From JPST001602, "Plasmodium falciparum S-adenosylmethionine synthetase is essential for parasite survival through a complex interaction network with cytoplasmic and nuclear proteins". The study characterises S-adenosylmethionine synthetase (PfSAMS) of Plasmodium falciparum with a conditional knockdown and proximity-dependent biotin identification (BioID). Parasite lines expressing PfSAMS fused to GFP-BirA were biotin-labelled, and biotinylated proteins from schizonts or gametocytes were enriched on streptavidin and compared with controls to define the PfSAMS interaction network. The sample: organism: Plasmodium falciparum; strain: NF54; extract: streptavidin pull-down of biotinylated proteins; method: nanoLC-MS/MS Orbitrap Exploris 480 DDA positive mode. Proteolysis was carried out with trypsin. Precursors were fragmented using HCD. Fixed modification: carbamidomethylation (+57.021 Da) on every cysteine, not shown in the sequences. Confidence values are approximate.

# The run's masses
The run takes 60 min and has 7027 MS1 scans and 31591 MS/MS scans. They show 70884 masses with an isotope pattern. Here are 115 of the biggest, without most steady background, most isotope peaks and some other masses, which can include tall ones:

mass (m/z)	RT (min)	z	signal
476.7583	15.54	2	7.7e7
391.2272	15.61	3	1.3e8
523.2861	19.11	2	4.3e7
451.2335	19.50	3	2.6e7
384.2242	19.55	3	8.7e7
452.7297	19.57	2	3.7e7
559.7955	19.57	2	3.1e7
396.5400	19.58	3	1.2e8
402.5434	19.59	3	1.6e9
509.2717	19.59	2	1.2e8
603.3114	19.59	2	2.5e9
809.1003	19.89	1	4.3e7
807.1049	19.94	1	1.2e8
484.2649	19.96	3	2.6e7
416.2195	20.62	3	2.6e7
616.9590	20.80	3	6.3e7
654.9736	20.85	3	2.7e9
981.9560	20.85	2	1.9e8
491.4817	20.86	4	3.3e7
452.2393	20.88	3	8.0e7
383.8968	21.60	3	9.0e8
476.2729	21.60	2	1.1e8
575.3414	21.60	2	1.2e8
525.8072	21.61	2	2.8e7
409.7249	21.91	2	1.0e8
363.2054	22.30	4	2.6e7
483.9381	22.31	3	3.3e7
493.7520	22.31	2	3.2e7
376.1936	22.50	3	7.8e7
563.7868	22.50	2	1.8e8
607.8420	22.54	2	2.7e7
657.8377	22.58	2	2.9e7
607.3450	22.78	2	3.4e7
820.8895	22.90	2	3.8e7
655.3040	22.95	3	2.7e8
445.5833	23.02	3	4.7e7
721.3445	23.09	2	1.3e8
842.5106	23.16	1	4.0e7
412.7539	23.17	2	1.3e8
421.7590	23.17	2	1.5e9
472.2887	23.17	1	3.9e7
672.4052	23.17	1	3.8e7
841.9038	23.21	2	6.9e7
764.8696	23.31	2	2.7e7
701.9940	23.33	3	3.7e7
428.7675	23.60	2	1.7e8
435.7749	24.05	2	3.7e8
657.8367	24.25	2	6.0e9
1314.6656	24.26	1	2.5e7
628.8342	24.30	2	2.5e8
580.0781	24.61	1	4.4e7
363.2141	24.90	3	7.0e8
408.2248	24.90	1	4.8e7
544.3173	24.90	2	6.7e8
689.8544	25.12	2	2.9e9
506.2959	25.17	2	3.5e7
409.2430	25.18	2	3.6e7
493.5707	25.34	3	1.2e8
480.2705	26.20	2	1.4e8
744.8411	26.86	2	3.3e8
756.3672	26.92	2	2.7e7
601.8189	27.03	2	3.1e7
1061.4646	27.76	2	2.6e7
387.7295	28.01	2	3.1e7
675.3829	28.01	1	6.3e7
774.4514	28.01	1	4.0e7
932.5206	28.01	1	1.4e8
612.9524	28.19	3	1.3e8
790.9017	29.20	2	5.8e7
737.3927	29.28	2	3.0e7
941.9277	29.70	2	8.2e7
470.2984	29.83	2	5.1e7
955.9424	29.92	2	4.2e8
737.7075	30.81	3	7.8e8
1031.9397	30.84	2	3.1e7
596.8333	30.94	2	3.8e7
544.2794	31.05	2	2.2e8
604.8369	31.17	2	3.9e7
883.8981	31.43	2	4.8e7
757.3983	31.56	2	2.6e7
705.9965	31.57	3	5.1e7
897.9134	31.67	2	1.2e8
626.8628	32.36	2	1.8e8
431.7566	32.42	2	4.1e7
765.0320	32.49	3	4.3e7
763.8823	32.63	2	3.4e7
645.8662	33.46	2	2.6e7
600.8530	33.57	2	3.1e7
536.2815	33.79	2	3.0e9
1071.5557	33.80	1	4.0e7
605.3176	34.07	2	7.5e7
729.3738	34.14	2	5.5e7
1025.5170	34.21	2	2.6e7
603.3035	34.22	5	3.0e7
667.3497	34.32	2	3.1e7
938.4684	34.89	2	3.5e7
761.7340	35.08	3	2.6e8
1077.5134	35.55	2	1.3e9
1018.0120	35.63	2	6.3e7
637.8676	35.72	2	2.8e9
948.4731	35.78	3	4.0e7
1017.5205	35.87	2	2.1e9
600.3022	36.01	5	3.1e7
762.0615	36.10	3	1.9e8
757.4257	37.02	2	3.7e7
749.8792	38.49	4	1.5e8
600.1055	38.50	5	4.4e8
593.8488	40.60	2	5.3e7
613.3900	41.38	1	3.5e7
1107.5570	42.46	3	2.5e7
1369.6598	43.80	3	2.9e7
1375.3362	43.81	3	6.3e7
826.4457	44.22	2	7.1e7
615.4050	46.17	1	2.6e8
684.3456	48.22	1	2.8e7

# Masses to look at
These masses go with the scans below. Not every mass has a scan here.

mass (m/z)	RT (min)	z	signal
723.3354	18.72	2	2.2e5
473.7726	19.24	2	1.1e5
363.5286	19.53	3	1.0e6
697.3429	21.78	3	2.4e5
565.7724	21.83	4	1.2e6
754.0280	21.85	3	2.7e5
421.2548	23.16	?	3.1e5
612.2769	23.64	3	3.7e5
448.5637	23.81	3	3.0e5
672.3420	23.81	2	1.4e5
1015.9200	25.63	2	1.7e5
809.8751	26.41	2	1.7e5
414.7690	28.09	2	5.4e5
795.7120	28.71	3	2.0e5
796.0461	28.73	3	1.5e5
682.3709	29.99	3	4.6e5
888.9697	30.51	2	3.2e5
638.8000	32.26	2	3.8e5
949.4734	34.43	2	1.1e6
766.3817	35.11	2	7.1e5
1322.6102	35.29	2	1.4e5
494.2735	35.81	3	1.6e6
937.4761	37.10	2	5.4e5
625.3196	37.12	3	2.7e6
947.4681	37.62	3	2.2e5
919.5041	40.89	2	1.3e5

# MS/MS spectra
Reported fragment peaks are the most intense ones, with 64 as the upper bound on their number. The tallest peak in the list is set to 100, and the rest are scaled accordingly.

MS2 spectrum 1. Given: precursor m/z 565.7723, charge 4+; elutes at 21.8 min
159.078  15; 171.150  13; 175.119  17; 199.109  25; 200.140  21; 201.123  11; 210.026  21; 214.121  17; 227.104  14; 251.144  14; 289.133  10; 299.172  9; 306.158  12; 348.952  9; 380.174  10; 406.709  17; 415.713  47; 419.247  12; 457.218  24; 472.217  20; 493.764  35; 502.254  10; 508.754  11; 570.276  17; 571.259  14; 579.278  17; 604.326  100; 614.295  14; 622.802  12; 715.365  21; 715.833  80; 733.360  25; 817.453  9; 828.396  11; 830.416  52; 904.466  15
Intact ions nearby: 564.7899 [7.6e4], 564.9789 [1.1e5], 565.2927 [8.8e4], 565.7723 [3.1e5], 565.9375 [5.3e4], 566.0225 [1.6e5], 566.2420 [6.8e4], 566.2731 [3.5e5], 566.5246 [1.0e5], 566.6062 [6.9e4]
Matches:
1) RNADNKEDLTSADPEGQIMR	0.99
Peak assignments:
159.078 → int SA
175.119 → y1
199.109 → int PE-CO
227.104 → int PE
289.133 → y2-NH3
299.172 → int GQI
306.158 → y2
406.709 → y7-H2O(2+)
415.713 → y7(2+)
419.247 → y3
457.218 → b4
472.217 → b8(2+)
508.754 → y9(2+)
570.276 → b10-H2O(2+)
571.259 → b5
579.278 → b10(2+)
604.326 → y5
614.295 → b11-NH3(2+)
622.802 → b11(2+)
715.365 → y6-H2O
715.833 → b13(2+)
733.360 → y6
828.396 → b7
830.416 → y7

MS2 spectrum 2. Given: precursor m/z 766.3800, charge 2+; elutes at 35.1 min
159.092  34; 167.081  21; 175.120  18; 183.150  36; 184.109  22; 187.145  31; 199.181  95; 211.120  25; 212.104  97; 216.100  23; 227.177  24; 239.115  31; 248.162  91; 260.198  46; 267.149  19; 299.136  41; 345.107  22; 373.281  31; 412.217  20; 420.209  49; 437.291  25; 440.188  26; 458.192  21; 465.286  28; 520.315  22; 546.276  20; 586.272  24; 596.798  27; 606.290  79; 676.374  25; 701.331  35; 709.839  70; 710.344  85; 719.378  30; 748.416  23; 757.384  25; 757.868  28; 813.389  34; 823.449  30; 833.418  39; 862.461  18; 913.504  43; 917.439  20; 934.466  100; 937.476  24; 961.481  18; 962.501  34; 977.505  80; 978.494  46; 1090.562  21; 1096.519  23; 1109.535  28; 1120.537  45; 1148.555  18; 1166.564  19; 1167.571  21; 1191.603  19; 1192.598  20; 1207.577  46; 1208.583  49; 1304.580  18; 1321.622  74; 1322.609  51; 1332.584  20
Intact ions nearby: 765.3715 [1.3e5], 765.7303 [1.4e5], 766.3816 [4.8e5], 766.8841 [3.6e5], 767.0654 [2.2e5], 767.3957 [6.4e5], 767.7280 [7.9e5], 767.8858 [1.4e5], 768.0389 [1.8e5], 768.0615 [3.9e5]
Matches:
1) LPNSWTNLWGDTK	0.99
Peak assignments:
159.092 → immonium W
183.150 → a2
248.162 → y2
299.136 → int PNS
412.217 → b4
420.209 → y4
606.290 → y5
701.331 → y12-NH3(2+)
709.839 → y12(2+)
710.344 → y12(2+)+i
719.378 → y6
757.384 → prec-H2O(2+)
757.868 → prec-NH3(2+)
813.389 → b7
833.418 → y7
917.439 → y8-NH3
934.466 → y8
1120.537 → y9
1207.577 → y10
1208.583 → y10+i
1304.580 → y11-NH3
1321.622 → y11

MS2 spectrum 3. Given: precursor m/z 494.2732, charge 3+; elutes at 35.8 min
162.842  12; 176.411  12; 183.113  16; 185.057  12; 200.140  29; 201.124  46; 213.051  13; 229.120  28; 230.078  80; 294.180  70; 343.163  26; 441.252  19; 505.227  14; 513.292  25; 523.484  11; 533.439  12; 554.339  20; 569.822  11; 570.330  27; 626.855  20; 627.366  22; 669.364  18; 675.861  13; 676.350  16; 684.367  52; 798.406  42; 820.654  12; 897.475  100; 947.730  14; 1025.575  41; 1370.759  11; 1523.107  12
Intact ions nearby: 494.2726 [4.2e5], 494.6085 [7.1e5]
Matches:
1) IDNLKVEDLFFK	0.99
Peak assignments:
201.124 → a2
229.120 → b2
230.078 → int DN
294.180 → y2
343.163 → b3
441.252 → y3
513.292 → y8(2+)
554.339 → y4
626.855 → y10(2+)
669.364 → y5
675.861 → y11-NH3(2+)
684.367 → y11(2+)
798.406 → y6
897.475 → y7
1025.575 → y8

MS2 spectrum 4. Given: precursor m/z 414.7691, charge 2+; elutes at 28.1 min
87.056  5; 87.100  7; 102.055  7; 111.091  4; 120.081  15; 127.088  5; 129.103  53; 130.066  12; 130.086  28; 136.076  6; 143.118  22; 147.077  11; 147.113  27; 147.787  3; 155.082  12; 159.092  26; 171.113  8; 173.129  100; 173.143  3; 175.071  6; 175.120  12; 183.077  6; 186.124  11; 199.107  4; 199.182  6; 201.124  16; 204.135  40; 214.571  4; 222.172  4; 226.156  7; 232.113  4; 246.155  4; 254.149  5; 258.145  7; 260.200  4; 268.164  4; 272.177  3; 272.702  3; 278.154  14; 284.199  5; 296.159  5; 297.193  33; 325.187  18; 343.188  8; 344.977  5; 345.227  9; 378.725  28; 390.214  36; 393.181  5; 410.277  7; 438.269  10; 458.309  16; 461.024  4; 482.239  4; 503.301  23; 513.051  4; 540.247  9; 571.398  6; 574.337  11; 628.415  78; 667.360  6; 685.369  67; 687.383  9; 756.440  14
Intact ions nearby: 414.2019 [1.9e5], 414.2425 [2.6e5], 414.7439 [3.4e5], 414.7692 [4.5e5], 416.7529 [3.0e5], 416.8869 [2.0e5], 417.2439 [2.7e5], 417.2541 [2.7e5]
Matches:
1) SIGLIVAR	0.98
Peak assignments:
173.129 → a2
175.120 → y1
201.124 → b2
246.155 → y2
258.145 → b3
284.199 → int IGL
345.227 → y3
458.309 → y4
571.398 → y5
628.415 → y6

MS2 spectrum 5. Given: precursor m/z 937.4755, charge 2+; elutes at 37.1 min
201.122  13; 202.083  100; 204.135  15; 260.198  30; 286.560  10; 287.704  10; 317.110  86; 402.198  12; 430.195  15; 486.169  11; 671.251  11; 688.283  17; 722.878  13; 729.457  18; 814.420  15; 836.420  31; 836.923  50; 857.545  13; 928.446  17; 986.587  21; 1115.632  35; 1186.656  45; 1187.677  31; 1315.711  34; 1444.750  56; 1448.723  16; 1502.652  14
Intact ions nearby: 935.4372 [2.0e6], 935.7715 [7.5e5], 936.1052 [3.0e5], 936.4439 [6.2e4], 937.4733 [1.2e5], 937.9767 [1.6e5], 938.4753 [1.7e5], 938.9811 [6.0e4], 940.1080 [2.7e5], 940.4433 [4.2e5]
Matches:
1) NSDIEEAEEKLNEILK	0.99
Peak assignments:
202.083 → b2
260.198 → y2
317.110 → b3
402.198 → a4
430.195 → b4
671.251 → b6-NH3
688.283 → b6
722.878 → y12(2+)
729.457 → y6
836.923 → y14(2+)
857.545 → y7
986.587 → y8
1115.632 → y9
1186.656 → y10
1315.711 → y11
1444.750 → y12

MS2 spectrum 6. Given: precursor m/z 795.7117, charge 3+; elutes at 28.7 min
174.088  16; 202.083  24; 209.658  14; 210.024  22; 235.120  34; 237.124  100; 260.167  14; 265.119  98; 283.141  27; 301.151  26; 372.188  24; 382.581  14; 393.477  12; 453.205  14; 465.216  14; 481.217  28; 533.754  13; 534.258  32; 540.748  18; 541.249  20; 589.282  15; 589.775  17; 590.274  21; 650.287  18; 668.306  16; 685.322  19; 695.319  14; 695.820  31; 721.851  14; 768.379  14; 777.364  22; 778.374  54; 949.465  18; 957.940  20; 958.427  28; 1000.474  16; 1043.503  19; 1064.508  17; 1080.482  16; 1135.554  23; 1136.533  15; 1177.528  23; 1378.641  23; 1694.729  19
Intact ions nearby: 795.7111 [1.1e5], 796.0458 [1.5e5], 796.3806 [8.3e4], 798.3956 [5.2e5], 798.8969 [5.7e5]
Matches:
1) NSVAVGYVGCGSVADLSEADMKR	0.90
Peak assignments:
174.088 → a2
202.083 → b2
283.141 → b3-H2O
301.151 → b3
372.188 → b4
949.465 → y8
957.940 → y18(2+)
1064.508 → y9
1135.554 → y10

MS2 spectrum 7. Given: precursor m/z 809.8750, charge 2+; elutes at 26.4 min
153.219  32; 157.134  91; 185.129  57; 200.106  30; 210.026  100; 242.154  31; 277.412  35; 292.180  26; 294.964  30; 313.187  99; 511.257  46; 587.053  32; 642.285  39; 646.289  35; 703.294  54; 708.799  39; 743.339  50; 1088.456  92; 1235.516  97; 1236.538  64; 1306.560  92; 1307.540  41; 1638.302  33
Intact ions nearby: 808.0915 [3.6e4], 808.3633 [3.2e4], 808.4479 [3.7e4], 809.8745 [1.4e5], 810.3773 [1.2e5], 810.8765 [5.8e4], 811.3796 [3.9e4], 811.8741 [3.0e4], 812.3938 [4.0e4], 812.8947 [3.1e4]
Matches:
1) ALQAFCNATMNSYK	0.99
Peak assignments:
157.134 → a2
185.129 → b2
313.187 → b3
511.257 → y4
642.285 → y5
708.799 → y12-H2O(2+)
743.339 → y6
1088.456 → y9
1235.516 → y10
1306.560 → y11

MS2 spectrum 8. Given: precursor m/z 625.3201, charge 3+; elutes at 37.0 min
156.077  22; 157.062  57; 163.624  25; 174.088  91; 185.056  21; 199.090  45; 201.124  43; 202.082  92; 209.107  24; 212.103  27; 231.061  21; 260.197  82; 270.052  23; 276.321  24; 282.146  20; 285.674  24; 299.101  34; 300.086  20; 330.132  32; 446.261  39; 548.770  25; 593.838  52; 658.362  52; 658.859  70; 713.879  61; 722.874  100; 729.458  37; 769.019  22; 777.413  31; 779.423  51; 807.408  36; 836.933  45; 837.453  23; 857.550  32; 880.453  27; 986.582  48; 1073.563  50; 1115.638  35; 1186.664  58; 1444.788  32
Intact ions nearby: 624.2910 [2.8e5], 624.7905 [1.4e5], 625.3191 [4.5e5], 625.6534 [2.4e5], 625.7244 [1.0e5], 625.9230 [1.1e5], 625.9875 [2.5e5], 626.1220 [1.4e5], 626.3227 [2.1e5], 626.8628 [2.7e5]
Same neutral mass as scan 5, in a different charge state and at about the same time. The peaks in common include that scan's y2, y6, y7, y8, y9, y10, y12(2+) and y14(2+).
Matches:
1) NSDIEEAEEKLNEILK	0.99
Peak assignments:
174.088 → a2
185.056 → b2-NH3
202.082 → b2
260.197 → y2
299.101 → b3-H2O
300.086 → b3-NH3
330.132 → int EEA
593.838 → y10(2+)
658.362 → y11(2+)
658.859 → y11(2+)+i
713.879 → y12-H2O(2+)
722.874 → y12(2+)
729.458 → y6
779.423 → y13(2+)
836.933 → y14(2+)
857.550 → y7
880.453 → y15(2+)
986.582 → y8
1115.638 → y9
1186.664 → y10

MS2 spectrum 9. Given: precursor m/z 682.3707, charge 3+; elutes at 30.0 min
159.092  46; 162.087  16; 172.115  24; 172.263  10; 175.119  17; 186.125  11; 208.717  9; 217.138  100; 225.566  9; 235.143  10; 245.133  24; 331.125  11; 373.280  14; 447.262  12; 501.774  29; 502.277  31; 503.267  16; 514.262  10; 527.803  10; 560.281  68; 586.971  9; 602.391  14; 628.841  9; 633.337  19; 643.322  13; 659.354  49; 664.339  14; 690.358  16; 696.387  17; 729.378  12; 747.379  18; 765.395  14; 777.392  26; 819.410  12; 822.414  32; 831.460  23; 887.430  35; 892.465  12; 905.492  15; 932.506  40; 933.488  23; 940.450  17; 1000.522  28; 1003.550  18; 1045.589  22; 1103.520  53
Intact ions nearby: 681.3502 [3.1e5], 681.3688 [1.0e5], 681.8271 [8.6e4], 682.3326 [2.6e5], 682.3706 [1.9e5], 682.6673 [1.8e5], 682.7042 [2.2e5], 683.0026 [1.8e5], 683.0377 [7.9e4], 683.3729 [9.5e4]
Matches:
1) MIEDGKGGVIITNDGATILK	0.90
Peak assignments:
217.138 → a2
245.133 → b2
331.125 → int TND
373.280 → y3
602.391 → y6
777.392 → b16-H2O(2+)
831.460 → y8
887.430 → b9
932.506 → y9
1000.522 → b10
1045.589 → y10

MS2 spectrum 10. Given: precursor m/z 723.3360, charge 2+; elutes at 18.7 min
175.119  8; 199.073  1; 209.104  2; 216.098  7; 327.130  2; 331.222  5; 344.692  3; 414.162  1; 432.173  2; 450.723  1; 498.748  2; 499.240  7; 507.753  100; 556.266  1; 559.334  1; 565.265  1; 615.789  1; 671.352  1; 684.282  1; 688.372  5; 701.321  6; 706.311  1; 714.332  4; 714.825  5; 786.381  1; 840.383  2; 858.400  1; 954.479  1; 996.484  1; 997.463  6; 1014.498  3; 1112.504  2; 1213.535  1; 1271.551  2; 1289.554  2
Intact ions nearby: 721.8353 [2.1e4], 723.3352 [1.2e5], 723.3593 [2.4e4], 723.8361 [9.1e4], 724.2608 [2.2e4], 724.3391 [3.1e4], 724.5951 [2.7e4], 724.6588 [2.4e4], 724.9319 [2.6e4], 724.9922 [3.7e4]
Matches:
1) TNTDPNDEVERR	0.99
Peak assignments:
175.119 → y1
199.073 → b2-NH3
216.098 → b2
327.130 → int DPN
331.222 → y2
414.162 → b4-H2O
432.173 → b4
498.748 → y8-H2O(2+)
499.240 → y8-NH3(2+)
507.753 → y8(2+)
556.266 → y9-H2O(2+)
559.334 → y4
565.265 → y9(2+)
615.789 → y10(2+)
671.352 → y5-NH3
684.282 → int PNDEVE
688.372 → y5
714.332 → prec-H2O(2+)
714.825 → prec-NH3(2+)
786.381 → y6-NH3
996.484 → y8-H2O
997.463 → y8-NH3
1014.498 → y8
1112.504 → y9-NH3
1213.535 → y10-NH3
1271.551 → b11

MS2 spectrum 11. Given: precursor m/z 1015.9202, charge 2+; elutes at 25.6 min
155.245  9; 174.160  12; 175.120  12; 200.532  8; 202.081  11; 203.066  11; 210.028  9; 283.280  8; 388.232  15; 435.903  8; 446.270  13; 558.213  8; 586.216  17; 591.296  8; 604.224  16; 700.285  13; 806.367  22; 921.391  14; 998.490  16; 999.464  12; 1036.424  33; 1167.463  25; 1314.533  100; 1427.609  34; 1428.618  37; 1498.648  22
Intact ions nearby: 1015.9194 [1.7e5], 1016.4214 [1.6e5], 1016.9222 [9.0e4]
Matches:
1) SDENSAIFMDDSESDVNR	0.99
Peak assignments:
175.120 → y1
202.081 → int NS
203.066 → b2
388.232 → y3
586.216 → b6-H2O
604.224 → b6
700.285 → b7-NH3
806.367 → y7
921.391 → y8
1036.424 → y9
1167.463 → y10
1314.533 → y11
1427.609 → y12
1428.618 → y12+i
1498.648 → y13

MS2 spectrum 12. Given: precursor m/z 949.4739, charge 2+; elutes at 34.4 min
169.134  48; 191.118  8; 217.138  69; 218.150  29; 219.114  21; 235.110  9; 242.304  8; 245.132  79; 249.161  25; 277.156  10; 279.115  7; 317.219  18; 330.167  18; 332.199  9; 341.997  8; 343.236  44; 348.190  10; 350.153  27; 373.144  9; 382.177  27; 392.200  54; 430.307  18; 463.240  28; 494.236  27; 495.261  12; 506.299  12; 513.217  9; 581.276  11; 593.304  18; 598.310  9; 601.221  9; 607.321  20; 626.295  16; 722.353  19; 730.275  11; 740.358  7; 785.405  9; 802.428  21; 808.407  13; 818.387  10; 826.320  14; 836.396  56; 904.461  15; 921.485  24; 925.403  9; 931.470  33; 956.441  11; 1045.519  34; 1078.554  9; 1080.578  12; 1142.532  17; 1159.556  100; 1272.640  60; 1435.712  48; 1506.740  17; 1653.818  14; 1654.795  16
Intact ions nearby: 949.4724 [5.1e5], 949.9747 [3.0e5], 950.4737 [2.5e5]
Matches:
1) LMFAYINNENEELVAK	0.99
Peak assignments:
191.118 → int FA-CO
217.138 → a2
218.150 → y2
219.114 → int FA
235.110 → int AY
245.132 → b2
249.161 → int YI-CO
277.156 → int YI
279.115 → int MF
317.219 → y3
348.190 → int AYI
350.153 → int MFA
382.177 → int FAY
392.200 → b3
430.307 → y4
463.240 → b4
495.261 → int FAYI
513.217 → int MFAY
598.310 → a5
626.295 → b5
785.405 → y7-NH3
802.428 → y7
836.396 → b7-NH3
931.470 → y8
1045.519 → y9
1142.532 → y10-NH3
1159.556 → y10
1272.640 → y11
1435.712 → y12
1506.740 → y13
1653.818 → y14

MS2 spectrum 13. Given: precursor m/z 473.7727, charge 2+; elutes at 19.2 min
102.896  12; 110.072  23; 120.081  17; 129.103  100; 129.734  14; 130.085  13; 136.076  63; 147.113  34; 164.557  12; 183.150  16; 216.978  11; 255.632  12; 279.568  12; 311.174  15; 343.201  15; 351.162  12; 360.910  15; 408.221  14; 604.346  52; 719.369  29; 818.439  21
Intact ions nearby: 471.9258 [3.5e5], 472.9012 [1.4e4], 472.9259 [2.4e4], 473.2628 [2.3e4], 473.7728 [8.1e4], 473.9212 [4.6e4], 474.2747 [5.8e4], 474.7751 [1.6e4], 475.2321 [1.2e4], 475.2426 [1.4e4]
Matches:
1) KVENNSKK	0.75
2) KVDKQNSK	0.10
More than one peptide fits the precursor and some of the fragments.
Peak assignments, assuming the first:
129.103 → y1-H2O
130.085 → y1-NH3
147.113 → y1
719.369 → y6
818.439 → y7

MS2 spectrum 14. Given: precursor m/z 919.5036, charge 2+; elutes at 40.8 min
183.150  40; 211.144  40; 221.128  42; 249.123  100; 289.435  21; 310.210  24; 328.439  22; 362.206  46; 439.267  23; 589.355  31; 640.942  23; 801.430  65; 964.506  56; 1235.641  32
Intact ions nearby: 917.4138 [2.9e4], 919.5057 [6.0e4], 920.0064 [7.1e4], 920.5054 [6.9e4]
Matches:
1) TFLLQGTLYPDIIESK	0.90
Peak assignments:
221.128 → a2
249.123 → b2
362.206 → b3
589.355 → y5
801.430 → y7
964.506 → y8
1235.641 → y11

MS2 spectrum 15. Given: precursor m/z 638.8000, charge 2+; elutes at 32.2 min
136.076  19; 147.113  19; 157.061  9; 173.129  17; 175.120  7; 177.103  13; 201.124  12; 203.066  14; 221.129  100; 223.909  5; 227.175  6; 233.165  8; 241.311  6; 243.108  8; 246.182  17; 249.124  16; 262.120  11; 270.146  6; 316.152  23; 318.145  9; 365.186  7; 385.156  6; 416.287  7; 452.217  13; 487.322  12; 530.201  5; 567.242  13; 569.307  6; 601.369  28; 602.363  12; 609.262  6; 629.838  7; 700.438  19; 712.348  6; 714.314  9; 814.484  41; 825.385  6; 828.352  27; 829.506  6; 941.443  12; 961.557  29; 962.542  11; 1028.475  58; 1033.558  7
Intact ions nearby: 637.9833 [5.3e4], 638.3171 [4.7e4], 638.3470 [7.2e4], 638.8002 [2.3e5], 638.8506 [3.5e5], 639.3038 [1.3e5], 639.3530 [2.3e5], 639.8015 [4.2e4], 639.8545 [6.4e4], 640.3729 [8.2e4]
Matches:
1) TFSLNFDSSMK	0.99
Peak assignments:
147.113 → y1
173.129 → int SL-CO
201.124 → int SL
203.066 → int DS
221.129 → a2
249.124 → b2
262.120 → int NF
318.145 → b3-H2O
365.186 → y3
452.217 → y4
567.242 → y5
714.314 → y6
825.385 → b7
828.352 → y7
941.443 → y8
1028.475 → y9

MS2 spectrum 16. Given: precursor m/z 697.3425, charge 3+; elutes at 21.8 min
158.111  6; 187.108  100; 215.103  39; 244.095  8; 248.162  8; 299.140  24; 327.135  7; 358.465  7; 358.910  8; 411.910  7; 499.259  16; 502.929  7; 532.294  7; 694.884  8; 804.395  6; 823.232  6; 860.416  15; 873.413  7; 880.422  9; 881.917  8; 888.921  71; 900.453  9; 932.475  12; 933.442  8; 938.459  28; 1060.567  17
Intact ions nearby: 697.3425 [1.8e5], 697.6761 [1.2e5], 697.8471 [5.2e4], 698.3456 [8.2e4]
Matches:
1) DVVGGCDDLVKENDEGKLK	0.90
Peak assignments:
187.108 → a2
215.103 → b2
244.095 → int EN
860.416 → y15(2+)
880.422 → y16-NH3(2+)
888.921 → y16(2+)
932.475 → y8
938.459 → y17(2+)
1060.567 → y9

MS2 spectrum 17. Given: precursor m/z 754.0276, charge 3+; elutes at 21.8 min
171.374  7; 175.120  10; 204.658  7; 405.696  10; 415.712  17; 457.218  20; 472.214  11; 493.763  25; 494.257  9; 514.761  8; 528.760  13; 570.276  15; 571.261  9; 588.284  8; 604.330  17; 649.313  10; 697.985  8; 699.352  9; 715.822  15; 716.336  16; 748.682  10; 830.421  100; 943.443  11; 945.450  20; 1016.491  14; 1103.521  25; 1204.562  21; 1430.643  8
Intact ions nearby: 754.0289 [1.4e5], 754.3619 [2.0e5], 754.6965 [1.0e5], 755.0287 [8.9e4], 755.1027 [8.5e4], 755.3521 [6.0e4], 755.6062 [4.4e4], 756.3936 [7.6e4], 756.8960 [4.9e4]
Same neutral mass as scan 1, at another charge and at about the same time. Recurring here: scan 1's b4, b5, b8(2+), b13(2+), y1, y5, y7 and y7(2+).
Matches:
1) RNADNKEDLTSADPEGQIMR	0.99
Peak assignments:
175.120 → y1
405.696 → b7-H2O(2+)
415.712 → y7(2+)
457.218 → b4
472.214 → b8(2+)
528.760 → b9(2+)
570.276 → b10-H2O(2+)
571.261 → b5
604.330 → y5
649.313 → b12-H2O(2+)
699.352 → b6
715.822 → b13(2+)
716.336 → y6-NH3
830.421 → y7
945.450 → y8
1016.491 → y9
1103.521 → y10
1204.562 → y11
1430.643 → b13

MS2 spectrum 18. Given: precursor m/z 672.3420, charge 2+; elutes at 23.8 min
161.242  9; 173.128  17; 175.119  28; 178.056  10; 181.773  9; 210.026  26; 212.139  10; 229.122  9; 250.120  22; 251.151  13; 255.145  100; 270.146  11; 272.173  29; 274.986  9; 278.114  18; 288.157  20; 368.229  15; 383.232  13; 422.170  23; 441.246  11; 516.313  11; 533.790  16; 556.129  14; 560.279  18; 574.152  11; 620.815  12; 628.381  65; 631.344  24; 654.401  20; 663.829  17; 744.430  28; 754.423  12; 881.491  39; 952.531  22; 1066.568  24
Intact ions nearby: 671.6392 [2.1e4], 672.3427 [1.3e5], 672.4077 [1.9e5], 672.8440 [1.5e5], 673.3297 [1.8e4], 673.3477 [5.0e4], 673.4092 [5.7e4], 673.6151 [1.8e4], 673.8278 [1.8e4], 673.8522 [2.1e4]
Matches:
1) NYNAHIDELVR	0.99
Peak assignments:
175.119 → y1
250.120 → a2
278.114 → b2
441.246 → y7(2+)
516.313 → y4
533.790 → y9(2+)
631.344 → y5
663.829 → prec-NH3(2+)
744.430 → y6
881.491 → y7
952.531 → y8
1066.568 → y9

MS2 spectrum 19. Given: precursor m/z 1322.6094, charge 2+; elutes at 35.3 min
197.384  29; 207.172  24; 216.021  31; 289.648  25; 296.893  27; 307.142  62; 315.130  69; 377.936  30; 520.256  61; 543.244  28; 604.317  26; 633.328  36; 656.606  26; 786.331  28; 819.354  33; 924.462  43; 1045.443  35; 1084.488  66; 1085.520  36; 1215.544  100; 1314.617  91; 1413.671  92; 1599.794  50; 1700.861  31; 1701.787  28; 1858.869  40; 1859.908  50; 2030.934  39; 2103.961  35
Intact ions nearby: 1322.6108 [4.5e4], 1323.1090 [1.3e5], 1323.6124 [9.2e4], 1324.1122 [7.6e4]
Matches:
1) AQDVEAGDGTTSVVVMCGSFLNVCK	0.99
Peak assignments:
307.142 → y2
315.130 → b3
520.256 → y4
543.244 → b5
633.328 → y5
786.331 → b8
924.462 → y8
1045.443 → b11
1084.488 → y9
1215.544 → y10
1314.617 → y11
1413.671 → y12
1599.794 → y14
1858.869 → y17
2030.934 → y19

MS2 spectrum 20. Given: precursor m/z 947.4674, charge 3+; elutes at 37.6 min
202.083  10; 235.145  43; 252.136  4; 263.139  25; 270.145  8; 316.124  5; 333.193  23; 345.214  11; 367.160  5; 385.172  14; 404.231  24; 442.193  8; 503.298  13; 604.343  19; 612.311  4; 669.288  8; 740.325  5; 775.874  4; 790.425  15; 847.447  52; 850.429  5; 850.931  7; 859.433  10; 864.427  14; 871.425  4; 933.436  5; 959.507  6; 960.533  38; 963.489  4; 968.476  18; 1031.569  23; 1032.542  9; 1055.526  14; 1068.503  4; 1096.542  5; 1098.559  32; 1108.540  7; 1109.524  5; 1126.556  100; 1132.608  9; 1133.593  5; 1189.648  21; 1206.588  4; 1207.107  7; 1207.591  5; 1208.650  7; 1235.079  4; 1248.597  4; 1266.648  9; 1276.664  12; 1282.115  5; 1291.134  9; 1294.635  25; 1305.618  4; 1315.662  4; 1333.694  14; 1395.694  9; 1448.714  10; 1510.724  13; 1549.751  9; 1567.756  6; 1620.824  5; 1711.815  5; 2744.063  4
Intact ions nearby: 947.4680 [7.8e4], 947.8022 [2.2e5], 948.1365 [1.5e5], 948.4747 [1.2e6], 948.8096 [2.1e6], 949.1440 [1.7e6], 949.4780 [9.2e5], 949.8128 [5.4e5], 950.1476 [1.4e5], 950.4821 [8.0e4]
Matches:
1) NSNIGFNAQEGKYVDMIESGIIDPTK	0.40
Peak assignments:
202.083 → b2
316.124 → b3
345.214 → y3
959.507 → y9
1206.588 → y22(2+)
1248.597 → b23(2+)

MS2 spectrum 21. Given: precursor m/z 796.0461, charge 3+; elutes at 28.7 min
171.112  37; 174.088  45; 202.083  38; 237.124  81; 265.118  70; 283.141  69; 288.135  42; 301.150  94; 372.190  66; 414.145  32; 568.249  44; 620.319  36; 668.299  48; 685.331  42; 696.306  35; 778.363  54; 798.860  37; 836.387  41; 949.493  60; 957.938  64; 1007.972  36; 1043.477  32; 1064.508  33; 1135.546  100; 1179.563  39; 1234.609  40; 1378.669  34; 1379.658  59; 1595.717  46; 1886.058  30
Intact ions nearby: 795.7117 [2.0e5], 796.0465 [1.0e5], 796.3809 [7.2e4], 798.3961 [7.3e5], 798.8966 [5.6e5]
Matches:
1) NSVAVGYVGCGSVADLSEADMKR at M+1	0.99
Peak assignments:
171.112 → int VA
174.088 → a2
202.083 → b2
283.141 → b3-H2O
301.150 → b3
372.190 → b4
620.319 → y5
836.387 → y7
957.938 → y18(2+)
1064.508 → y9
1135.546 → y10
1234.609 → y11
1378.669 → y13
1595.717 → y15

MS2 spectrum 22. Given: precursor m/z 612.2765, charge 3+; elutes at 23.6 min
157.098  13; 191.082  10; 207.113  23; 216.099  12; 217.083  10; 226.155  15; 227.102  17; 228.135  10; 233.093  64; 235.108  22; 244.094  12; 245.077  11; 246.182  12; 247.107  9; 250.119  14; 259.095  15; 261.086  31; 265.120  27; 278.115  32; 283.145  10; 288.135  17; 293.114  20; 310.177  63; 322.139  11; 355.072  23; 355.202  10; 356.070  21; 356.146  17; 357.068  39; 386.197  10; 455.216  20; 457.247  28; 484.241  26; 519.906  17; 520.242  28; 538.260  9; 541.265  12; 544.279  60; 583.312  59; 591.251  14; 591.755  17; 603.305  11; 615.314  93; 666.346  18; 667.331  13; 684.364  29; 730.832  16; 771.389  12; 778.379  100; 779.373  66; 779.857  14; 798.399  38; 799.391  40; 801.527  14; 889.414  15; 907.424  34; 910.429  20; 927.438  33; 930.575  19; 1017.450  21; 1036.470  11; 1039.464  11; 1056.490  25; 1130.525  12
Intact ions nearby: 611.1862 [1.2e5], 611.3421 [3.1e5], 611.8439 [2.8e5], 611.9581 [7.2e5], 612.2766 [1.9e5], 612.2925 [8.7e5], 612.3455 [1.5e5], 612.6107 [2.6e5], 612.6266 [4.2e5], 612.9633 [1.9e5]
Matches:
1) YNPSENIMDHQEMVK	0.90
Peak assignments:
246.182 → y2
250.119 → a2
261.086 → b2-NH3
278.115 → b2
386.197 → y6(2+)
519.906 → y13(3+)
520.242 → y13(3+)+i
591.251 → b5
730.832 → y12(2+)
771.389 → y6
1017.450 → y8
1130.525 → y9
Probable co-eluting peptide: KPEEVTNEEYASFYK (3+, m/z 611.96): b2 226.155, y2 310.177, y3 457.247, b4 484.241, y4 544.279, b5 583.312, y5 615.314, y6 778.379, b7 798.399, y7 907.424, y8 1036.470, b9 1056.490

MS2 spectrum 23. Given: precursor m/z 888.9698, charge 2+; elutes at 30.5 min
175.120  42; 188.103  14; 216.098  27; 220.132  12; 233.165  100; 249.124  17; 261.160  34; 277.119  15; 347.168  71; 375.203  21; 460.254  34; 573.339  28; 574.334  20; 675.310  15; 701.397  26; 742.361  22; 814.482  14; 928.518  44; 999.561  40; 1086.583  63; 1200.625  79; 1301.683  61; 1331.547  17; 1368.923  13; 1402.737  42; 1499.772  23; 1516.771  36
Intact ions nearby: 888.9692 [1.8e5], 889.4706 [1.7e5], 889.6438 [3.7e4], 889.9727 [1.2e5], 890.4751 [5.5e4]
Matches:
1) FINTTNSANLQLIGDR	0.99
Peak assignments:
175.120 → y1
188.103 → int NT-CO
216.098 → int NT
233.165 → a2
261.160 → b2
347.168 → y3
375.203 → b3
460.254 → y4
573.339 → y5
701.397 → y6
814.482 → y7
928.518 → y8
999.561 → y9
1086.583 → y10
1200.625 → y11
1301.683 → y12
1402.737 → y13
1516.771 → y14

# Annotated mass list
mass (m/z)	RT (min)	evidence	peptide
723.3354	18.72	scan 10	TNTDPNDEVERR
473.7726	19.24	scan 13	KVENNSKK (uncertain)
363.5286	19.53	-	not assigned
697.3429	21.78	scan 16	DVVGGCDDLVKENDEGKLK
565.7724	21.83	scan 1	RNADNKEDLTSADPEGQIMR
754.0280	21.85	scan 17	RNADNKEDLTSADPEGQIMR
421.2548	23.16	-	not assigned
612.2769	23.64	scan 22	YNPSENIMDHQEMVK
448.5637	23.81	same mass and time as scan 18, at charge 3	NYNAHIDELVR
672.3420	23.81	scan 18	NYNAHIDELVR
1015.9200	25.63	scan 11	SDENSAIFMDDSESDVNR
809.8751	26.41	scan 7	ALQAFCNATMNSYK
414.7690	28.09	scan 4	SIGLIVAR
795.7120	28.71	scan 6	NSVAVGYVGCGSVADLSEADMKR
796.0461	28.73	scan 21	NSVAVGYVGCGSVADLSEADMKR at M+1
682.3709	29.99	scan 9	MIEDGKGGVIITNDGATILK
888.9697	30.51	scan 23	FINTTNSANLQLIGDR
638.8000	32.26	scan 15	TFSLNFDSSMK
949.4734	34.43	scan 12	LMFAYINNENEELVAK
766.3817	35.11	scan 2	LPNSWTNLWGDTK
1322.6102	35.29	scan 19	AQDVEAGDGTTSVVVMCGSFLNVCK
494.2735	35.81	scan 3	IDNLKVEDLFFK
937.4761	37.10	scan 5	NSDIEEAEEKLNEILK
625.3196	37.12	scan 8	NSDIEEAEEKLNEILK
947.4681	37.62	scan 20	NSNIGFNAQEGKYVDMIESGIIDPTK (only a guess)
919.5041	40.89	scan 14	TFLLQGTLYPDIIESK